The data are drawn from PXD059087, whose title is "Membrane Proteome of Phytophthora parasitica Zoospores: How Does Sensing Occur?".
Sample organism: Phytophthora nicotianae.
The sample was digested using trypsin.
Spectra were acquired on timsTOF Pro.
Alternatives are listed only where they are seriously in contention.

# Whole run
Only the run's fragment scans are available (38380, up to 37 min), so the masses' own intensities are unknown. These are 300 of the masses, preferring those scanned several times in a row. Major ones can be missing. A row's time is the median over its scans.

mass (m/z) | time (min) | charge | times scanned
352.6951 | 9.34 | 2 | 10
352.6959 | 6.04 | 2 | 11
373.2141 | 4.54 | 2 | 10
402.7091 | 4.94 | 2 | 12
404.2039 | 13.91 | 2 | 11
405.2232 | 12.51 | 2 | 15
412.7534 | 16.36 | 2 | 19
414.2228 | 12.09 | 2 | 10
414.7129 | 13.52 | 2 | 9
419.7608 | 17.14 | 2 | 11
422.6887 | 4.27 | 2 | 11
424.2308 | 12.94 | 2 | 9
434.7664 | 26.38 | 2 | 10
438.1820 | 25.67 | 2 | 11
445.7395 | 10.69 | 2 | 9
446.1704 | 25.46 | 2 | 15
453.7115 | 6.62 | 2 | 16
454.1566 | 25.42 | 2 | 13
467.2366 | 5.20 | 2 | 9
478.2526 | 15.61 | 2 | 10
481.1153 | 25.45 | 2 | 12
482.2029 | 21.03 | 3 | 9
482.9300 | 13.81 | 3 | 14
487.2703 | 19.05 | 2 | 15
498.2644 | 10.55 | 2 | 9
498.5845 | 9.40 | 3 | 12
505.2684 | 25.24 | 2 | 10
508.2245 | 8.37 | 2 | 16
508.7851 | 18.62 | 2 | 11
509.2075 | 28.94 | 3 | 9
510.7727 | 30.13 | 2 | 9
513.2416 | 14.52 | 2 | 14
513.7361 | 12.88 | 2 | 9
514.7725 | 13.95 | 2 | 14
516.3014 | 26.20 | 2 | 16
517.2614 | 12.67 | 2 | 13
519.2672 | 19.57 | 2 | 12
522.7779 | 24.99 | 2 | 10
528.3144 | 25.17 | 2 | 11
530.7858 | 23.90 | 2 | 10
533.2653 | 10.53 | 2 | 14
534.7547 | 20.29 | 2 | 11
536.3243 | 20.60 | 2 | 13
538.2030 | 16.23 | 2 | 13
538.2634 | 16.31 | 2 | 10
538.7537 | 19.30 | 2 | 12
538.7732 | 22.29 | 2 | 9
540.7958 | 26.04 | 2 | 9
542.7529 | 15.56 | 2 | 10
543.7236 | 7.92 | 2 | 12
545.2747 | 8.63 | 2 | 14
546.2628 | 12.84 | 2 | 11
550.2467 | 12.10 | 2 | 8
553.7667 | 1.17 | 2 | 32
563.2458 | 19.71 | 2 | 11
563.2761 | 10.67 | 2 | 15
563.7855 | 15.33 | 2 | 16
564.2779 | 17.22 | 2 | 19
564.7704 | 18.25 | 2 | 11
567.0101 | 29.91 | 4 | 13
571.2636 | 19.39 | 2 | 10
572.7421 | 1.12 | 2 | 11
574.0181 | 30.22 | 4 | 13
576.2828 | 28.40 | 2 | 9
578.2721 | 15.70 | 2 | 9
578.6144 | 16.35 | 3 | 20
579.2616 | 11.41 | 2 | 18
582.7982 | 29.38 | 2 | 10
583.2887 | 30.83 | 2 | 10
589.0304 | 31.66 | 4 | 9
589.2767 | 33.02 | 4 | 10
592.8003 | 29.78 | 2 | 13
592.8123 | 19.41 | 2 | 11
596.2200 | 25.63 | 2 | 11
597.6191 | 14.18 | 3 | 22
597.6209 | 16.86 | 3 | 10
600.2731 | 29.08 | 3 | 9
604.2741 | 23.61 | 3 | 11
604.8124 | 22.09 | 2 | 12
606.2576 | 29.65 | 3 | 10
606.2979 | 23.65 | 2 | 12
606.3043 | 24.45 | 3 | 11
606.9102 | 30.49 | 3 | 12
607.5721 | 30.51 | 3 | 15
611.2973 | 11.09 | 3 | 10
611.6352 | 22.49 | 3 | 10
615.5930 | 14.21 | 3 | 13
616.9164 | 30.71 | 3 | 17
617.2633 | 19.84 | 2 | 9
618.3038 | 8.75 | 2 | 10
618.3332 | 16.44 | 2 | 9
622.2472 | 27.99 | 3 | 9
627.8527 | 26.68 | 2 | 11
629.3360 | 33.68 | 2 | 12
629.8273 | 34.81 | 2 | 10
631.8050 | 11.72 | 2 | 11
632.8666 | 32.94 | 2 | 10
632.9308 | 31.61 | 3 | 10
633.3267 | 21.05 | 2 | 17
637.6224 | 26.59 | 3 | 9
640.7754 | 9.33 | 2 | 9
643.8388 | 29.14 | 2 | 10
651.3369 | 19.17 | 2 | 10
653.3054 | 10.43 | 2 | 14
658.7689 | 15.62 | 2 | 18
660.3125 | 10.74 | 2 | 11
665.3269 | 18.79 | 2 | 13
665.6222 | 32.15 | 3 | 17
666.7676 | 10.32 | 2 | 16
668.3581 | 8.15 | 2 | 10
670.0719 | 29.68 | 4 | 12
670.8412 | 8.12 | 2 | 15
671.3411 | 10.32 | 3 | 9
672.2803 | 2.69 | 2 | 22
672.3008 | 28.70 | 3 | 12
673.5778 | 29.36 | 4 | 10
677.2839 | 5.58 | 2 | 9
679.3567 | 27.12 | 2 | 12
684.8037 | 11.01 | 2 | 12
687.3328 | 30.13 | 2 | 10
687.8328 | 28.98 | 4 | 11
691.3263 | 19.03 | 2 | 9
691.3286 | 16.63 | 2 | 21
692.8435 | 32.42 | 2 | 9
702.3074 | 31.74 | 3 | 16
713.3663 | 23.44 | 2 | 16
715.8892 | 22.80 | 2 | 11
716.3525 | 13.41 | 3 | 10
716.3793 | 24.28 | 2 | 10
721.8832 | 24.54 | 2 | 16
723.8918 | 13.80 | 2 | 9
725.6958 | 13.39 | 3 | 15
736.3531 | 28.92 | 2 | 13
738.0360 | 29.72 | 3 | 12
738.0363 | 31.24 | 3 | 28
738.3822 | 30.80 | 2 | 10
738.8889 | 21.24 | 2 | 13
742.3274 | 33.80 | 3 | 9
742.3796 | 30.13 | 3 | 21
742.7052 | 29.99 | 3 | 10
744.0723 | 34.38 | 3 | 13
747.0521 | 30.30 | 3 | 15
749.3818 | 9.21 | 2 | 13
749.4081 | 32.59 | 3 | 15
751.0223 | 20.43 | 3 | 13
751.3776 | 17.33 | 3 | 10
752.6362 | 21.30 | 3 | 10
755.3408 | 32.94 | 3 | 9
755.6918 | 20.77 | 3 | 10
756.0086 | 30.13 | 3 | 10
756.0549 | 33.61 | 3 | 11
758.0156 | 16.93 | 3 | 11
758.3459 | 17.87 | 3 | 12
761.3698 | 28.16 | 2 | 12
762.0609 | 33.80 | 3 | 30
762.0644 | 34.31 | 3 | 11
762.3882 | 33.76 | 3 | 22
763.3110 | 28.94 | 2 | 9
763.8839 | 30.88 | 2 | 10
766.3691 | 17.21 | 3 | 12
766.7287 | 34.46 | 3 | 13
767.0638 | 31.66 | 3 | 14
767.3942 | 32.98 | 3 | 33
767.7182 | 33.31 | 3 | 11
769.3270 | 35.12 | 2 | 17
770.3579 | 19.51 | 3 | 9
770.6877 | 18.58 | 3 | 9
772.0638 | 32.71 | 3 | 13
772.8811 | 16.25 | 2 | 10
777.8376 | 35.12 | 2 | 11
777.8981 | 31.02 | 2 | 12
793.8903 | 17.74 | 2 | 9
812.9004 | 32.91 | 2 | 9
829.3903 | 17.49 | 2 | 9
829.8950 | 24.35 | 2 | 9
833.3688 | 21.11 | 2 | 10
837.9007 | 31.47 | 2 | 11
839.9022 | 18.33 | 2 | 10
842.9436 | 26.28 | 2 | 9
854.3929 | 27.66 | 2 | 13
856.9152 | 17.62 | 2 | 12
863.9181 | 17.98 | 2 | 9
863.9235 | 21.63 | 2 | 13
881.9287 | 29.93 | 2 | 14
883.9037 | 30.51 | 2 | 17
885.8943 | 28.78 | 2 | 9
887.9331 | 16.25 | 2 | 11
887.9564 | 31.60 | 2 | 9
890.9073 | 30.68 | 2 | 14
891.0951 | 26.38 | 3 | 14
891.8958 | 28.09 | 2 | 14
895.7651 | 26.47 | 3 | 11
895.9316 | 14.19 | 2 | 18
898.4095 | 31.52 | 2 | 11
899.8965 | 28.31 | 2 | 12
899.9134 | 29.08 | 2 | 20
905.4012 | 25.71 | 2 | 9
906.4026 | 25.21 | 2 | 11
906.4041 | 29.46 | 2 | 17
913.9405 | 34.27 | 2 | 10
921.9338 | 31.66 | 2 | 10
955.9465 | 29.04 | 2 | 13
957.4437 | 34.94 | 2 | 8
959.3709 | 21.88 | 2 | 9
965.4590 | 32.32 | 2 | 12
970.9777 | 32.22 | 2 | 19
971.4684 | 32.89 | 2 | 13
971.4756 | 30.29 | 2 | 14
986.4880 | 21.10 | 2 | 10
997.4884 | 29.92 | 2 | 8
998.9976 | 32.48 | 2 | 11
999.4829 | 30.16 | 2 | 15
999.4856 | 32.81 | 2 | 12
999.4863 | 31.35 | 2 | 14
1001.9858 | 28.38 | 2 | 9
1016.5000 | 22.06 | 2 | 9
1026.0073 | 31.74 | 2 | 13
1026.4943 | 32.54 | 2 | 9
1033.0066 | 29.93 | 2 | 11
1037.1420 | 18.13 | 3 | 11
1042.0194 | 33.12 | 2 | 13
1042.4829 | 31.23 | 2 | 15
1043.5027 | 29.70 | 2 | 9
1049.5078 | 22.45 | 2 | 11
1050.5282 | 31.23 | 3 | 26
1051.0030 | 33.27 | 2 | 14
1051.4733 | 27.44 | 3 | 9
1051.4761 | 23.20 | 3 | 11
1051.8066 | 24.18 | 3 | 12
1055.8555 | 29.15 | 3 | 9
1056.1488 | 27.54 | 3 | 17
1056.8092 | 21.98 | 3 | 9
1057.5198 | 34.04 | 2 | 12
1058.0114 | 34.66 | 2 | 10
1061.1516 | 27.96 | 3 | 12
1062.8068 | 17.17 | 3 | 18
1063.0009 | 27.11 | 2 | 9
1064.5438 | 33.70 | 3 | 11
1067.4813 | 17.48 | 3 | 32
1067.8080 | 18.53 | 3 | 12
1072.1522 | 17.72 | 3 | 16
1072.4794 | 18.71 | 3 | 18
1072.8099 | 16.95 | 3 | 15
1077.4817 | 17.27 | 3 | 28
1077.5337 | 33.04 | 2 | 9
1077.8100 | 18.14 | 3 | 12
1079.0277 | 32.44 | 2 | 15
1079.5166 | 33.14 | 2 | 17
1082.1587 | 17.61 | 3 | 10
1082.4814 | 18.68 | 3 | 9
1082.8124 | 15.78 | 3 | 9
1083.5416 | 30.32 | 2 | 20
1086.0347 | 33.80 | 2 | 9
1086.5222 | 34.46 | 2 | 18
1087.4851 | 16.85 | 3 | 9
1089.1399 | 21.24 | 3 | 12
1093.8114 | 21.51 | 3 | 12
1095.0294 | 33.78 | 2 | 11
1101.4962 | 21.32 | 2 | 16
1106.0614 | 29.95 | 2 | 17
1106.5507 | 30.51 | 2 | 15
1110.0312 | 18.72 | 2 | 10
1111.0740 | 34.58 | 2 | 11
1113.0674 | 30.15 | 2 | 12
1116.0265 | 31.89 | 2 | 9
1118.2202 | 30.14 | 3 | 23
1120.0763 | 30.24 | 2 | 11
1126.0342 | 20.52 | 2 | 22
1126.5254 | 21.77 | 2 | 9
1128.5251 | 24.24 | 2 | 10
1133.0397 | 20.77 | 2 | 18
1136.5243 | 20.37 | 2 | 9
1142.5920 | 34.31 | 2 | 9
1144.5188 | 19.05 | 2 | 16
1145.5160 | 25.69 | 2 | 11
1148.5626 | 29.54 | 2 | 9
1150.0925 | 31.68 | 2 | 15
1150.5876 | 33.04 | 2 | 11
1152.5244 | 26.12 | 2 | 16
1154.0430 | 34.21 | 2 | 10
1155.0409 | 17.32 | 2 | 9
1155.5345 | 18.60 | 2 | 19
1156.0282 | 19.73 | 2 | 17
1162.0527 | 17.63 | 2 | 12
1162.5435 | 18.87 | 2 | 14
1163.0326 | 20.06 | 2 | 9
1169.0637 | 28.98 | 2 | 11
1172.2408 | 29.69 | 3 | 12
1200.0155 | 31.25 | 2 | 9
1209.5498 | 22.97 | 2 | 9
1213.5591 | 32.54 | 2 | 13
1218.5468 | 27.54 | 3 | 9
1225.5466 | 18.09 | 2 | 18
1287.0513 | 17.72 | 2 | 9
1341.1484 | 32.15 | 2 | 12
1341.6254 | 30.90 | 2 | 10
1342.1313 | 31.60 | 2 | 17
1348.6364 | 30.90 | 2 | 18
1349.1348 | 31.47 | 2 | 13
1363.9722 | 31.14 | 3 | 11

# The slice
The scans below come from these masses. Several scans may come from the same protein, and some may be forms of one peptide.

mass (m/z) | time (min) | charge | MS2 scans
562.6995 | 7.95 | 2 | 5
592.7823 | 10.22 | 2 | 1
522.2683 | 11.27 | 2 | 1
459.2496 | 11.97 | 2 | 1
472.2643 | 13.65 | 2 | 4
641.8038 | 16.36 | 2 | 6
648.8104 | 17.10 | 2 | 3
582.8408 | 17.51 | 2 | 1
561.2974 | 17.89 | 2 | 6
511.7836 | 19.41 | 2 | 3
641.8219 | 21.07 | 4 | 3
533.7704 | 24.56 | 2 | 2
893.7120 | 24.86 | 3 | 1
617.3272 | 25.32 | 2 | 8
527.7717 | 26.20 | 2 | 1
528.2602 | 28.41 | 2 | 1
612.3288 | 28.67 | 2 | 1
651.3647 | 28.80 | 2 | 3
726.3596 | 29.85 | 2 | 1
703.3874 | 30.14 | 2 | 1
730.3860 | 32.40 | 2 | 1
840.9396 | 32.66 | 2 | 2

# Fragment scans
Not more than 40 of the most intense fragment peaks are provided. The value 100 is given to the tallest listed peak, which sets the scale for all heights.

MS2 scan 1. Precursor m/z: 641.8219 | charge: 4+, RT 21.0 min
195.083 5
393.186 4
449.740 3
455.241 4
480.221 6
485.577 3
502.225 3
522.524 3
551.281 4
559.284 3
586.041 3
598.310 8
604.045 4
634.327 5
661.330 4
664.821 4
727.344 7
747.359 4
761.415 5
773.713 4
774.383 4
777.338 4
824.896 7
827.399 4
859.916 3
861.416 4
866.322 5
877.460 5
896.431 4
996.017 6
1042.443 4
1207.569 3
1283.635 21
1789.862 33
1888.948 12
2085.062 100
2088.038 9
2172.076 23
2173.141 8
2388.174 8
Assignments: 761.415 -> y6 | 449.740 -> y7^2 | 727.344 -> y12^2 | 859.916 -> y15^2 | 1789.862 -> y16 | 1888.948 -> y17 | 2085.062 -> y19 | 2172.076 -> y20 | 773.713 -> y21^3 | 661.330 -> y11-NH3^2 | 2388.174 -> y22-H2O | 824.896 -> b17-H2O^2
Sequence: ASSFSPVVAAGHDTTTHHEVVTWK 0.90
From: Uncharacterized protein (AM587_10009986, A0A0W8BX09)

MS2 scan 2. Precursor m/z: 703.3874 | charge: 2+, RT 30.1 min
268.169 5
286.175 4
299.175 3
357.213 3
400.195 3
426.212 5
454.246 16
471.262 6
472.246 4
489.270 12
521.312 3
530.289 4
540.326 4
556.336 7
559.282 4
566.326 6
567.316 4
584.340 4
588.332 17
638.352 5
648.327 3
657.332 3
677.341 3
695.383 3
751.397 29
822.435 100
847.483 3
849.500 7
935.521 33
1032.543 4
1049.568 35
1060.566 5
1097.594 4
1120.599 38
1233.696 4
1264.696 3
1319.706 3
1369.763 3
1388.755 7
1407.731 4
Assignments: 489.270 -> y4 | 588.332 -> y5 | 751.397 -> y6 | 822.435 -> y7 | 935.521 -> y8 | 1049.568 -> y9 | 1120.599 -> y10 | 1233.696 -> y11 | 286.175 -> b3 | 357.213 -> b4 | 471.262 -> b5 | 584.340 -> b6 | 1032.543 -> b10 | 472.246 -> y4-NH3 | 268.169 -> b3-H2O | 566.326 -> b6-H2O | 567.316 -> b6-NH3 | 638.352 -> b7-NH3
Sequence: ATIANIAYVDNLK 0.99
From: Uncharacterized protein (AM587_10009986, A0A0W8BX09)

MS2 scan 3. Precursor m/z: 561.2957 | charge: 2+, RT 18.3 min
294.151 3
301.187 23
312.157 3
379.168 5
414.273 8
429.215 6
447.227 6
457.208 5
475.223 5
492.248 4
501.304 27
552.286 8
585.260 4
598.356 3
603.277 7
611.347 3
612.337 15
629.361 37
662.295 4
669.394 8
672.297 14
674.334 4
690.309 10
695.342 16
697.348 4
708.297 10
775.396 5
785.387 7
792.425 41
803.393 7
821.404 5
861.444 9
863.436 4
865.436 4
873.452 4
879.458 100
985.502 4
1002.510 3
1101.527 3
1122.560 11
Assignments: 301.187 -> y3 | 414.273 -> y4 | 501.304 -> y5 | 629.361 -> y6 | 792.425 -> y7 | 879.458 -> y8 | 821.404 -> b7 | 611.347 -> y6-H2O | 612.337 -> y6-NH3 | 775.396 -> y7-NH3 | 861.444 -> y8-H2O | 312.157 -> b3-H2O | 475.223 -> b4-H2O | 603.277 -> b5-H2O | 690.309 -> b6-H2O | 803.393 -> b7-H2O | 552.286 -> prec-H2O^2 | 492.248 -> LSYQ internal
Sequence: ELSYQSLPGK 0.99
From: Twitchin (AM587_10015214, A0A0W8D3X8)
Another precursor seems to contribute: KADIGIAM(ox)GIM(ox)GSAVSK [z=3] - 598.356 -> b6 | 669.394 -> b7 | 695.342 -> y7 | 873.452 -> b9

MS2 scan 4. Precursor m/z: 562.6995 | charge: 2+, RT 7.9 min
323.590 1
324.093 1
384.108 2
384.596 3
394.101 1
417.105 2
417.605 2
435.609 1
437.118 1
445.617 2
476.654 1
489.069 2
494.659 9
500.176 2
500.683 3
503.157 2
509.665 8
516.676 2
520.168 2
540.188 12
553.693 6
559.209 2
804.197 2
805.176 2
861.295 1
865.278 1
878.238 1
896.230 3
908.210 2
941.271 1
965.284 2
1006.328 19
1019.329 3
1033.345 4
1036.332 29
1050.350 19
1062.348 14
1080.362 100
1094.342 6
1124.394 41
Assignments: none
Sequence: no confident match

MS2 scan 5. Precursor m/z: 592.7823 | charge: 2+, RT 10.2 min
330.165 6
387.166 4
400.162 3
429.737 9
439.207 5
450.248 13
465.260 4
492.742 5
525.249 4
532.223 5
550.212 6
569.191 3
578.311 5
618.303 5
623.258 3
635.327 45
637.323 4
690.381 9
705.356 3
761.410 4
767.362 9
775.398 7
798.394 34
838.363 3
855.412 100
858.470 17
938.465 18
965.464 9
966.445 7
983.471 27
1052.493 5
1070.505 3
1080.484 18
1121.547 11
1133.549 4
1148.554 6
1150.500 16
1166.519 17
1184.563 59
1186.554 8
Assignments: 450.248 -> y3 | 578.311 -> y4 | 635.327 -> y5 | 798.394 -> y6 | 855.412 -> y7 | 983.471 -> y8 | 1070.505 -> y9 | 387.166 -> b4 | 618.303 -> y5-NH3 | 966.445 -> y8-NH3 | 1052.493 -> y9-H2O | 532.223 -> b5-H2O
Sequence: NSQGYGQFQR 0.90
From: Twitchin (AM587_10015214, A0A0W8D3X8)

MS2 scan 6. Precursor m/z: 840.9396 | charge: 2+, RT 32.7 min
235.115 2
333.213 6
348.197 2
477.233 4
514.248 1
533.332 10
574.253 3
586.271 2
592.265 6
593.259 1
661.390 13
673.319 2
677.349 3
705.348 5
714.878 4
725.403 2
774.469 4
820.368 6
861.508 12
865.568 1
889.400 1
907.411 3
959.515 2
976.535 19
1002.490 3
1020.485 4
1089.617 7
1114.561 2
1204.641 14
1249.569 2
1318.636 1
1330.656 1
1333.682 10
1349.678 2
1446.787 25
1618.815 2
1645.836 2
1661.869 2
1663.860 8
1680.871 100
Assignments: 333.213 -> y3 | 533.332 -> y5 | 661.390 -> y6 | 774.469 -> y7 | 861.508 -> y8 | 976.535 -> y9 | 1089.617 -> y10 | 1204.641 -> y11 | 1333.682 -> y12 | 1446.787 -> y13 | 348.197 -> b3 | 477.233 -> b4 | 592.265 -> b5 | 705.348 -> b6 | 820.368 -> b7 | 907.411 -> b8 | 1020.485 -> b9 | 959.515 -> y9-NH3 | 714.878 -> y13-H2O^2 | 574.253 -> b5-H2O | 889.400 -> b8-H2O | 1002.490 -> b9-H2O | 1330.656 -> b12-H2O | 677.349 -> a6 | 1680.871 -> prec
Sequence: YALEDLDSIQTVSVK 0.99
From: Twitchin (AM587_10015214, A0A0W8D3X8)

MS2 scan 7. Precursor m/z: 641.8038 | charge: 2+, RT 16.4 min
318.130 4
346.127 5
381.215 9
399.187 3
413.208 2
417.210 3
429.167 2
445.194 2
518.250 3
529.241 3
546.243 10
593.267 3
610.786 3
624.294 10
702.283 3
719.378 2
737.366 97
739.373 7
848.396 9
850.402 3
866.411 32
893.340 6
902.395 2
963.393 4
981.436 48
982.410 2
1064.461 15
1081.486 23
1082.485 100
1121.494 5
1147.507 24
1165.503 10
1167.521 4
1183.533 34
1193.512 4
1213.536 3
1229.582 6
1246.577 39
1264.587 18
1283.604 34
Assignments: 381.215 -> y3 | 737.366 -> y6 | 866.411 -> y7 | 981.436 -> y8 | 1082.485 -> y9 | 1183.533 -> y10 | 546.243 -> b5 | 902.395 -> b8 | 848.396 -> y7-H2O | 399.187 -> b4-H2O | 518.250 -> a5 | 318.130 -> TTD internal | 346.127 -> TDE internal
Sequence: VTTDEPVC(cam)SFK 0.99
From: Uncharacterized protein (AM587_10009986, A0A0W8BX09)

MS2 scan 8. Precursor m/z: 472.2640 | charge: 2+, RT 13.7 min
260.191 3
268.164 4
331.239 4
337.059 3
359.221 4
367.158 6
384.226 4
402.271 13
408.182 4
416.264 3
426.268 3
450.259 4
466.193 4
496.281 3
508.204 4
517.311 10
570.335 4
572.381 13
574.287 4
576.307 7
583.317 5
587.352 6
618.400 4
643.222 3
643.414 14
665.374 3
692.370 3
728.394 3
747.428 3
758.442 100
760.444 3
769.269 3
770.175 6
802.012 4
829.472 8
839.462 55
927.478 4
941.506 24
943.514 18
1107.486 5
Assignments: 331.239 -> y3 | 402.271 -> y4 | 572.381 -> y6 | 643.414 -> y7 | 758.442 -> y8 | 829.472 -> y9
Sequence: NADAVAAAIK 0.99
From: EGF-like domain-containing protein (L915_06198, W2H422)

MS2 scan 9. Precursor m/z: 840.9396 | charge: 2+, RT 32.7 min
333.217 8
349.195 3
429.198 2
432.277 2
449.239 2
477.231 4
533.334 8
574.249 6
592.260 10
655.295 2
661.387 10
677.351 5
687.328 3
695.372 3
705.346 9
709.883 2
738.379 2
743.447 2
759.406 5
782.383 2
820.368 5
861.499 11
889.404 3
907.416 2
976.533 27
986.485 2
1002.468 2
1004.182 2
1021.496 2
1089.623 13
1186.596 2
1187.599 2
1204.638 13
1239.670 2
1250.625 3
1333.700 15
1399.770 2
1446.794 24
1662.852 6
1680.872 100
Same precursor as scan 6 and at about the same time. The peaks in common include that scan's y5, y6, y8, y9, y10, y11, y12 and y13.
Assignments: 333.217 -> y3 | 432.277 -> y4 | 533.334 -> y5 | 661.387 -> y6 | 861.499 -> y8 | 976.533 -> y9 | 1089.623 -> y10 | 1204.638 -> y11 | 1333.700 -> y12 | 1446.794 -> y13 | 759.406 -> y14^2 | 477.231 -> b4 | 592.260 -> b5 | 705.346 -> b6 | 820.368 -> b7 | 907.416 -> b8 | 1187.599 -> y11-NH3 | 574.249 -> b5-H2O | 687.328 -> b6-H2O | 889.404 -> b8-H2O | 1002.468 -> b9-H2O | 449.239 -> a4 | 677.351 -> a6 | 1680.872 -> prec | 429.198 -> ALED internal
Sequence: YALEDLDSIQTVSVK 0.99
From: Twitchin (AM587_10015214, A0A0W8D3X8)

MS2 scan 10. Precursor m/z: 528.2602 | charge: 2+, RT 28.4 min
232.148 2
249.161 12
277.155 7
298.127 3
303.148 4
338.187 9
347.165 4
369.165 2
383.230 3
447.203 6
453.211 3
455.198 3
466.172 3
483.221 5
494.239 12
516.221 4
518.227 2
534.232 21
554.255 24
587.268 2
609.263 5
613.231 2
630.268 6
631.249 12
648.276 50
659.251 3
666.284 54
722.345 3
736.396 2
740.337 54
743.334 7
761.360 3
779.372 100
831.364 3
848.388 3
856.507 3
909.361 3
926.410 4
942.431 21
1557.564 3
Assignments: 347.165 -> y3 | 494.239 -> y4 | 609.263 -> y5 | 666.284 -> y6 | 779.372 -> y7 | 942.431 -> y8 | 277.155 -> b2 | 648.276 -> y6-H2O | 761.360 -> y7-H2O | 249.161 -> a2
Sequence: LYLGDFN(deam)GR 0.95
From: Twitchin (AM587_10015214, A0A0W8D3X8)

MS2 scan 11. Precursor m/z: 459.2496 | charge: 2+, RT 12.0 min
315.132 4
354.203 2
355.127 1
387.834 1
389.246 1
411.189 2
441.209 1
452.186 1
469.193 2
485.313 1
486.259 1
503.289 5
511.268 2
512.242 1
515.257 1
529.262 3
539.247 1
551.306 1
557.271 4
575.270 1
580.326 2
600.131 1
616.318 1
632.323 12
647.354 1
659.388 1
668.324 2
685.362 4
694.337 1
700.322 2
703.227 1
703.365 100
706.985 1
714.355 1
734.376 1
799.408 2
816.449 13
Assignments: 389.246 -> y3 | 503.289 -> y4 | 632.323 -> y5 | 703.365 -> y6 | 816.449 -> y7 | 529.262 -> b5 | 486.259 -> y4-NH3 | 685.362 -> y6-H2O | 799.408 -> y7-NH3 | 512.242 -> b5-NH3 | 315.132 -> AEN internal
Sequence: TLAENLEK 0.99
From: dihydroxy-acid dehydratase (AM587_10011748, A0A0W8C0M5)

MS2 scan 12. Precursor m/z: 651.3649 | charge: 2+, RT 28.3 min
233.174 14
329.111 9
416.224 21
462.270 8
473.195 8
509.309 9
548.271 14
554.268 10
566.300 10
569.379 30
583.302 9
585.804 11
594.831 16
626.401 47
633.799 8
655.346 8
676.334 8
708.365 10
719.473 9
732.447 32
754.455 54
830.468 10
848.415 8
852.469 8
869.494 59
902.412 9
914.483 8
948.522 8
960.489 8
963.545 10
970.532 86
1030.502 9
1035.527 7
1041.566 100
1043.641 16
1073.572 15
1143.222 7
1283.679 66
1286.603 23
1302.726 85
Assignments: 569.379 -> y5 | 626.401 -> y6 | 754.455 -> y7 | 869.494 -> y8 | 970.532 -> y9 | 1041.566 -> y10 | 594.831 -> y11^2 | 548.271 -> b5 | 676.334 -> b6 | 852.469 -> y8-NH3
Sequence: LFATDQGPILAR 0.99
From: GOST seven transmembrane domain-containing protein (L914_08365, W2NDX4)

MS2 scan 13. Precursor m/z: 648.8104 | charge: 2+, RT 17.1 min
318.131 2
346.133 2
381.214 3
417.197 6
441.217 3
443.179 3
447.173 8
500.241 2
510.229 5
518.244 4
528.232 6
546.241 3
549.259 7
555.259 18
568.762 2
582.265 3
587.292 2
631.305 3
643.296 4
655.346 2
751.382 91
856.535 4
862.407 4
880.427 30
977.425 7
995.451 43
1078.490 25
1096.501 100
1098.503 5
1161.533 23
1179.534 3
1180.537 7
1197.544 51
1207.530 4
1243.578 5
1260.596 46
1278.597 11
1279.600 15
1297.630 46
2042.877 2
Compared with scan 7, this peptide measures about 14.01 Da heavier. The peaks in common include scan 7's b5 and y3. Shifted by that mass: that scan's y6 to 751.382, y7 to 880.427, y8 to 995.451, y9 to 1096.501, y10 to 1197.544.
Assignments: 381.214 -> y3 | 555.259 -> y4 | 751.382 -> y6 | 880.427 -> y7 | 995.451 -> y8 | 1096.501 -> y9 | 1197.544 -> y10 | 417.197 -> b4 | 546.241 -> b5 | 643.296 -> b6 | 862.407 -> y7-H2O | 1078.490 -> y9-H2O | 1179.534 -> y10-H2O | 528.232 -> b5-H2O | 518.244 -> a5 | 318.131 -> TTD internal | 443.179 -> TDEP internal | 447.173 -> TTDE internal
Sequence: VTTDEPVC(pam)SFK 0.90
From: Uncharacterized protein (AM587_10009986, A0A0W8BX09)

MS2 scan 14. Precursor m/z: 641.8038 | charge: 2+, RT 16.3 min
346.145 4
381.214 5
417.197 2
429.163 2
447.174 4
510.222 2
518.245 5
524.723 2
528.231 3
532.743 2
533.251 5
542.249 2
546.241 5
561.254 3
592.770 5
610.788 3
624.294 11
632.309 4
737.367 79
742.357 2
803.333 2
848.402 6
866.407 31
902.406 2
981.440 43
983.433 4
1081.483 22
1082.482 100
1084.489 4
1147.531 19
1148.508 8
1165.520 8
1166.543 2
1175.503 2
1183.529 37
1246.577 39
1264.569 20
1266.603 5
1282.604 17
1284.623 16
Same precursor as scan 7 and at about the same time. The peaks in common include scan 7's b5, y3, y6, y7, y8, y9 and y10.
Assignments: 381.214 -> y3 | 737.367 -> y6 | 866.407 -> y7 | 981.440 -> y8 | 1082.482 -> y9 | 1183.529 -> y10 | 417.197 -> b4 | 546.241 -> b5 | 742.357 -> b7 | 848.402 -> y7-H2O | 532.743 -> y9-H2O^2 | 1165.520 -> y10-H2O | 528.231 -> b5-H2O | 518.245 -> a5 | 1282.604 -> prec | 447.174 -> TTDE internal
Sequence: VTTDEPVC(cam)SFK 0.99
From: Uncharacterized protein (AM587_10009986, A0A0W8BX09)

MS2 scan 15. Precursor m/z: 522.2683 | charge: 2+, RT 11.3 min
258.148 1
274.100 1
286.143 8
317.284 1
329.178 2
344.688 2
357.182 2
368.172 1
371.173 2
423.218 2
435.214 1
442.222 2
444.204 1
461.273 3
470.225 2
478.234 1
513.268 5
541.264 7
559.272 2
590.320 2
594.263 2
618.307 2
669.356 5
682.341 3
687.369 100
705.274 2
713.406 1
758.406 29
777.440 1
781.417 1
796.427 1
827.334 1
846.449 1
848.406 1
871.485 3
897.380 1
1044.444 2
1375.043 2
Assignments: 461.273 -> y5 | 590.320 -> y6 | 687.369 -> y7 | 758.406 -> y8 | 871.485 -> y9 | 286.143 -> b3 | 357.182 -> b4 | 669.356 -> y7-H2O | 258.148 -> a3 | 513.268 -> prec-H2O^2 | 470.225 -> PEGSV internal | 541.264 -> PEGSVA internal
Sequence: GDLAPEGSVAK 0.99
From: dihydroxy-acid dehydratase (AM587_10011748, A0A0W8C0M5)

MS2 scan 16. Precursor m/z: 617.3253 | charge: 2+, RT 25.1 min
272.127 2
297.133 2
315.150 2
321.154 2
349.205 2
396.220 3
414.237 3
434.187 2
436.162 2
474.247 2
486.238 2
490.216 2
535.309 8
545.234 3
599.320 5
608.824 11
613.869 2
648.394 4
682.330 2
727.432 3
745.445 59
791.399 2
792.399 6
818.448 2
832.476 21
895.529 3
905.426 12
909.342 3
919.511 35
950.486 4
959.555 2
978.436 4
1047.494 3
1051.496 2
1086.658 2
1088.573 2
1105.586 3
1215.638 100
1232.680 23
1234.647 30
Assignments: 349.205 -> y3 | 535.309 -> y5 | 648.394 -> y6 | 745.445 -> y7 | 832.476 -> y8 | 919.511 -> y9 | 1105.586 -> y10 | 315.150 -> b2 | 727.432 -> y7-H2O | 1088.573 -> y10-NH3 | 297.133 -> b2-H2O
Sequence: QWSSPLSVTTK 0.99
From: Twitchin (AM587_10015214, A0A0W8D3X8)

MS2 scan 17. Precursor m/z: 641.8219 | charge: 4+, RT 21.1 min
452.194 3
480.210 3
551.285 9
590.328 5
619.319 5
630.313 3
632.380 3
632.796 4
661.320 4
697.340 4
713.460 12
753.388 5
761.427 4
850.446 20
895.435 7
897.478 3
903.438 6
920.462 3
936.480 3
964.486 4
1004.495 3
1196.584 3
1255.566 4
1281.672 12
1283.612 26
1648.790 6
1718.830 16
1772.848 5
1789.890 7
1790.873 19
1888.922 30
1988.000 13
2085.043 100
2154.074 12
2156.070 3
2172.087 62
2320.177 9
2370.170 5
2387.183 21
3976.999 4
The same precursor as scan 1 and at about the same time. The peaks in common include scan 1's y6, y16, y17, y19 and y20.
Assignments: 632.380 -> y5 | 761.427 -> y6 | 619.319 -> y10^2 | 1718.830 -> y15 | 1789.890 -> y16 | 895.435 -> y16^2 | 1888.922 -> y17 | 630.313 -> y17^3 | 1988.000 -> y18 | 2085.043 -> y19 | 2172.087 -> y20 | 480.210 -> b5 | 661.320 -> y11-NH3^2 | 1772.848 -> y16-NH3 | 2154.074 -> y20-H2O | 1648.790 -> b17-H2O
Sequence: ASSFSPVVAAGHDTTTHHEVVTWK 0.90
From: Uncharacterized protein (AM587_10009986, A0A0W8BX09)

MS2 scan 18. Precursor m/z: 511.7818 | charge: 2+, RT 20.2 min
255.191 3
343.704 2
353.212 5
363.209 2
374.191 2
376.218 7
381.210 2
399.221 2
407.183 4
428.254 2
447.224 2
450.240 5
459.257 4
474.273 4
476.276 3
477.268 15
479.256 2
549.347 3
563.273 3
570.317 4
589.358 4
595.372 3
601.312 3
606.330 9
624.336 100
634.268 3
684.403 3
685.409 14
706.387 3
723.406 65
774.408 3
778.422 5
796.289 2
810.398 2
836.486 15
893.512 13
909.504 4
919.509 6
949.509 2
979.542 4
Assignments: 376.218 -> y4 | 477.268 -> y5 | 624.336 -> y6 | 723.406 -> y7 | 836.486 -> y8 | 893.512 -> y9 | 399.221 -> b4 | 459.257 -> y5-H2O | 606.330 -> y6-H2O | 706.387 -> y7-NH3 | 381.210 -> b4-H2O
Sequence: EGLVFTGTAK 0.99
From: dihydroxy-acid dehydratase (AM587_10011748, A0A0W8C0M5)

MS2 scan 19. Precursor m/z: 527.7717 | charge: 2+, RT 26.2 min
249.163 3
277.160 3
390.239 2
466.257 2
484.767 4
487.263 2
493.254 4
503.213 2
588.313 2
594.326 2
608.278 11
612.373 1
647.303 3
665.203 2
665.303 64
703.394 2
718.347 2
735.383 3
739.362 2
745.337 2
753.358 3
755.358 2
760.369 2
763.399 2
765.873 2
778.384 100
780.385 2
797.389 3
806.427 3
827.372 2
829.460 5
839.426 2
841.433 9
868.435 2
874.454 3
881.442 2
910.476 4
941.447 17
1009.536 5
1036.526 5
Relative to scan 10, the neutral mass is about 0.98 Da lighter. Moved by the same mass: scan 10's y4 to 493.254, y5 to 608.278, y6 to 665.303, y7 to 778.384, y8 to 941.447.
Assignments: 493.254 -> y4 | 608.278 -> y5 | 665.303 -> y6 | 778.384 -> y7 | 941.447 -> y8 | 390.239 -> b3 | 760.369 -> y7-H2O | 249.163 -> a2
Sequence: LYLGDFNGR 0.99
From: Twitchin (AM587_10015214, A0A0W8D3X8)

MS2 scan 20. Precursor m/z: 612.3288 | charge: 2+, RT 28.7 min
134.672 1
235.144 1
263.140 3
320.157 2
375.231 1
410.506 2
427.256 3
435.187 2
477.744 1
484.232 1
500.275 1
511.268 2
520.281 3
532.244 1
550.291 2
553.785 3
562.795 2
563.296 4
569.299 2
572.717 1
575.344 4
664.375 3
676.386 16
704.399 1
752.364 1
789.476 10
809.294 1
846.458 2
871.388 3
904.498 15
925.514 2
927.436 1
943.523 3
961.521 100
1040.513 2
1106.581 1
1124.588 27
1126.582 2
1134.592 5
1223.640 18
Assignments: 375.231 -> y3 | 575.344 -> y5 | 676.386 -> y6 | 789.476 -> y7 | 904.498 -> y8 | 961.521 -> y9 | 1124.588 -> y10 | 562.795 -> y10^2 | 263.140 -> b2 | 320.157 -> b3 | 435.187 -> b4 | 943.523 -> y9-H2O | 1106.581 -> y10-H2O | 553.785 -> y10-H2O^2 | 235.144 -> a2
Sequence: VYGDITLSIDK 0.99
From: Twitchin (AM587_10015214, A0A0W8D3X8)

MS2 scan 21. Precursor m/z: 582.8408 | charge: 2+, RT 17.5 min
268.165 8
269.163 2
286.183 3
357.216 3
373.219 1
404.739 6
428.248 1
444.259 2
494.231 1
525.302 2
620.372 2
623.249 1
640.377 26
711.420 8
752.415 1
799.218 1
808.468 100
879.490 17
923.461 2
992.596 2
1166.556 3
Assignments: 373.219 -> y3 | 444.259 -> y4 | 640.377 -> y6 | 711.420 -> y7 | 808.468 -> y8 | 404.739 -> y8^2 | 879.490 -> y9 | 992.596 -> y10 | 357.216 -> b4 | 525.302 -> b6 | 268.165 -> b3-H2O
Sequence: ATLAPAPVAPTR 0.99
From: Twitchin (AM587_10015214, A0A0W8D3X8)

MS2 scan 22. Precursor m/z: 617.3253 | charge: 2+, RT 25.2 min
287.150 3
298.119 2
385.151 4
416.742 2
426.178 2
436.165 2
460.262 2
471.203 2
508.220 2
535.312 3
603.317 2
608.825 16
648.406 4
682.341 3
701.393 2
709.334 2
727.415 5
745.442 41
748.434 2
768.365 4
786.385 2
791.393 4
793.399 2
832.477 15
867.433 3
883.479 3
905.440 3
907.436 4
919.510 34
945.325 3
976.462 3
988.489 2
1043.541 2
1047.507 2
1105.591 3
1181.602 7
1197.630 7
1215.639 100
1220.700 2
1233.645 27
The same precursor as scan 16 and at about the same time. The peaks in common include scan 16's y5, y7, y8, y9 and y10.
Assignments: 535.312 -> y5 | 745.442 -> y7 | 832.477 -> y8 | 416.742 -> y8^2 | 919.510 -> y9 | 460.262 -> y9^2 | 1105.591 -> y10 | 786.385 -> b7 | 298.119 -> b2-NH3 | 385.151 -> b3-NH3 | 471.203 -> b4-H2O | 768.365 -> b7-H2O | 867.433 -> b8-H2O | 287.150 -> a2 | 608.825 -> prec-NH3^2 | 1233.645 -> prec
Sequence: QWSSPLSVTTK 0.99
From: Twitchin (AM587_10015214, A0A0W8D3X8)

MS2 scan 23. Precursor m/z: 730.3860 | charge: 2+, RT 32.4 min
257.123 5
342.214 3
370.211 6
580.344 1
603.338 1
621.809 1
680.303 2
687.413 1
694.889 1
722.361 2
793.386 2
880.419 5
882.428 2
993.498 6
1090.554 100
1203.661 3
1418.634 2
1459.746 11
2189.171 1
Assignments: 680.303 -> y5 | 793.386 -> y6 | 880.419 -> y7 | 993.498 -> y8 | 1090.554 -> y9 | 257.123 -> b3 | 370.211 -> b4 | 580.344 -> b6 | 342.214 -> a4
Sequence: AANIPLSINDFER 0.99
From: dihydroxy-acid dehydratase (AM587_10011748, A0A0W8C0M5)

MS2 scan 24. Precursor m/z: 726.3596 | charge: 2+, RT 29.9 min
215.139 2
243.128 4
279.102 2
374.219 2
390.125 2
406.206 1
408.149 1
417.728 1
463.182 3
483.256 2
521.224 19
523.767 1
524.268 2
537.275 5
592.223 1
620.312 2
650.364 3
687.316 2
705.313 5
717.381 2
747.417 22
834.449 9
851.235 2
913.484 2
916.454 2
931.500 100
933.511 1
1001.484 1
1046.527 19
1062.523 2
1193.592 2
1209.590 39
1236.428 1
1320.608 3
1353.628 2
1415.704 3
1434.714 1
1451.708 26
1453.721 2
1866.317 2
Assignments: 537.275 -> y4 | 650.364 -> y5 | 747.417 -> y6 | 834.449 -> y7 | 417.728 -> y7^2 | 931.500 -> y8 | 1046.527 -> y9 | 523.767 -> y9^2 | 1209.590 -> y10 | 521.224 -> b4 | 705.313 -> b6 | 1062.523 -> b9 | 913.484 -> y8-H2O | 215.139 -> a2 | 463.182 -> YDPS internal
Sequence: IEYDPSPLFTNR 0.99
From: Twitchin (AM587_10015214, A0A0W8D3X8)

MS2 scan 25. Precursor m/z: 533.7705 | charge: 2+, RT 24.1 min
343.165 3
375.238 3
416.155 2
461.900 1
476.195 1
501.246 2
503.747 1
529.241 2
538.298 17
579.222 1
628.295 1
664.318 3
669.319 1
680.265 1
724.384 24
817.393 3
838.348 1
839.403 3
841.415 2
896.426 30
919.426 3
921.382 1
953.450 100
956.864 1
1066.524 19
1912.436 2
Assignments: 375.238 -> y3 | 538.298 -> y4 | 724.384 -> y5 | 839.403 -> y6 | 896.426 -> y7 | 953.450 -> y8 | 343.165 -> b4 | 529.241 -> b5 | 501.246 -> a5 | 416.155 -> GGDW internal
Sequence: IGGDWYTVR 0.99
From: Twitchin (AM587_10015214, A0A0W8D3X8)

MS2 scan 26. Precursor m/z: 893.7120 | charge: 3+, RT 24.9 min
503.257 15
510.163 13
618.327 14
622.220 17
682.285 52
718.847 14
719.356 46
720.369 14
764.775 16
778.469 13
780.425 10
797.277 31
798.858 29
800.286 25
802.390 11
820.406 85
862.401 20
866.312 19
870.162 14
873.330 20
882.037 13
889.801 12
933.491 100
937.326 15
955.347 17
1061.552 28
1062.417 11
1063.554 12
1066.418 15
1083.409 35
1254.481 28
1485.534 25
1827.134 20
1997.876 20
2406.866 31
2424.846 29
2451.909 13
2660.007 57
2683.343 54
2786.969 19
Assignments: 719.356 -> y6 | 820.406 -> y7 | 933.491 -> y8 | 1061.552 -> y9 | 862.401 -> y15^2 | 510.163 -> b4 | 797.277 -> b7 | 955.347 -> b9 | 1083.409 -> b10 | 802.390 -> y7-H2O | 866.312 -> b8-H2O | 937.326 -> b9-H2O
Sequence: SFC(cam)DTADSAQC(cam)TDSAQLTTDNLEK isolated at M+1 0.90
From: Uncharacterized protein (AM587_10009986, A0A0W8BX09)

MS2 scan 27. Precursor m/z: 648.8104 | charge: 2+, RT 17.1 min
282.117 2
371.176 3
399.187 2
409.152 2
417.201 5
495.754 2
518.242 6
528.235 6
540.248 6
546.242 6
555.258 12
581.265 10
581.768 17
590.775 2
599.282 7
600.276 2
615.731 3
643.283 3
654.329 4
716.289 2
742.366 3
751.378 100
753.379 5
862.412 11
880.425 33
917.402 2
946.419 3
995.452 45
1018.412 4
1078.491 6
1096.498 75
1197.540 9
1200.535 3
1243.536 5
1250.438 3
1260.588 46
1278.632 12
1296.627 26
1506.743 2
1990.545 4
The same precursor as scan 13 and at about the same time. Shared peaks include that scan's b5, b6, y4, y6, y7, y8, y9 and y10.
Assignments: 555.258 -> y4 | 654.329 -> y5 | 751.378 -> y6 | 880.425 -> y7 | 995.452 -> y8 | 1096.498 -> y9 | 1197.540 -> y10 | 599.282 -> y10^2 | 417.201 -> b4 | 546.242 -> b5 | 643.283 -> b6 | 742.366 -> b7 | 862.412 -> y7-H2O | 1078.491 -> y9-H2O | 540.248 -> y9-NH3^2 | 399.187 -> b4-H2O | 528.235 -> b5-H2O | 371.176 -> PVC(pam) internal | 409.152 -> C(pam)SF internal
Sequence: VTTDEPVC(pam)SFK 0.70 or other 0.30
From: Uncharacterized protein (AM587_10009986, A0A0W8BX09), if the peptide is right

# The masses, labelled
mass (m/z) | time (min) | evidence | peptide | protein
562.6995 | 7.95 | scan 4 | unassigned | -
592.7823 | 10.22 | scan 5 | NSQGYGQFQR | Twitchin (A0A0W8D3X8)
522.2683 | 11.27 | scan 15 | GDLAPEGSVAK | dihydroxy-acid dehydratase (A0A0W8C0M5)
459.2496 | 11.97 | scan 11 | TLAENLEK | dihydroxy-acid dehydratase (A0A0W8C0M5)
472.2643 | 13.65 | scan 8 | NADAVAAAIK | EGF-like domain-containing protein (W2H422)
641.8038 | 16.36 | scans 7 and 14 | VTTDEPVC(cam)SFK | Uncharacterized protein (A0A0W8BX09)
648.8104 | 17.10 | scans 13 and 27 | VTTDEPVC(pam)SFK | Uncharacterized protein (A0A0W8BX09)
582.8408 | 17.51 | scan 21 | ATLAPAPVAPTR | Twitchin (A0A0W8D3X8)
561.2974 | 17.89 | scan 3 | ELSYQSLPGK | Twitchin (A0A0W8D3X8)
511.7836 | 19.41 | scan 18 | EGLVFTGTAK | dihydroxy-acid dehydratase (A0A0W8C0M5)
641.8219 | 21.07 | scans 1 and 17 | ASSFSPVVAAGHDTTTHHEVVTWK | Uncharacterized protein (A0A0W8BX09)
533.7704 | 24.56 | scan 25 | IGGDWYTVR | Twitchin (A0A0W8D3X8)
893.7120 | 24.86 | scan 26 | SFC(cam)DTADSAQC(cam)TDSAQLTTDNLEK isolated at M+1 | Uncharacterized protein (A0A0W8BX09)
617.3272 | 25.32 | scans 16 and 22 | QWSSPLSVTTK | Twitchin (A0A0W8D3X8)
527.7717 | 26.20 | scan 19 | LYLGDFNGR | Twitchin (A0A0W8D3X8)
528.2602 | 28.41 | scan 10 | LYLGDFN(deam)GR | Twitchin (A0A0W8D3X8)
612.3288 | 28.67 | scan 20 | VYGDITLSIDK | Twitchin (A0A0W8D3X8)
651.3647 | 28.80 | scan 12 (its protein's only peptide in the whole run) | LFATDQGPILAR | GOST seven transmembrane domain-containing protein (W2NDX4) (rests on one peptide)
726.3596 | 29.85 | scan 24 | IEYDPSPLFTNR | Twitchin (A0A0W8D3X8)
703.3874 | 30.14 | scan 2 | ATIANIAYVDNLK | Uncharacterized protein (A0A0W8BX09)
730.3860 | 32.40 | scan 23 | AANIPLSINDFER | dihydroxy-acid dehydratase (A0A0W8C0M5)
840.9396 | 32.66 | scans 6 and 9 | YALEDLDSIQTVSVK | Twitchin (A0A0W8D3X8)

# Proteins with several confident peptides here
- Scans 1, 2, 7, 13, 14, 17 and 26: 4 peptides of Uncharacterized protein (AM587_10009986, A0A0W8BX09). These scans cover residues 113-125, 330-340, 415-438 and 495-518 of its 1089 residues. Scan 27 may belong here too.
- Scans 3, 5, 6, 9, 10, 16, 19, 20, 21, 22, 24 and 25: 9 peptides of Twitchin (AM587_10015214, A0A0W8D3X8). These scans cover residues 5794-5804, 5861-5875, 5877-5886, 5920-5928, 5941-5949, 6237-6247, 6354-6365, 6793-6804 and 7112-7121 of its 7384 residues.
- Scans 11, 15, 18 and 23: 4 peptides of dihydroxy-acid dehydratase (AM587_10011748, A0A0W8C0M5). These scans cover residues 322-334, 386-393, 422-432 and 437-446 of its 596 residues.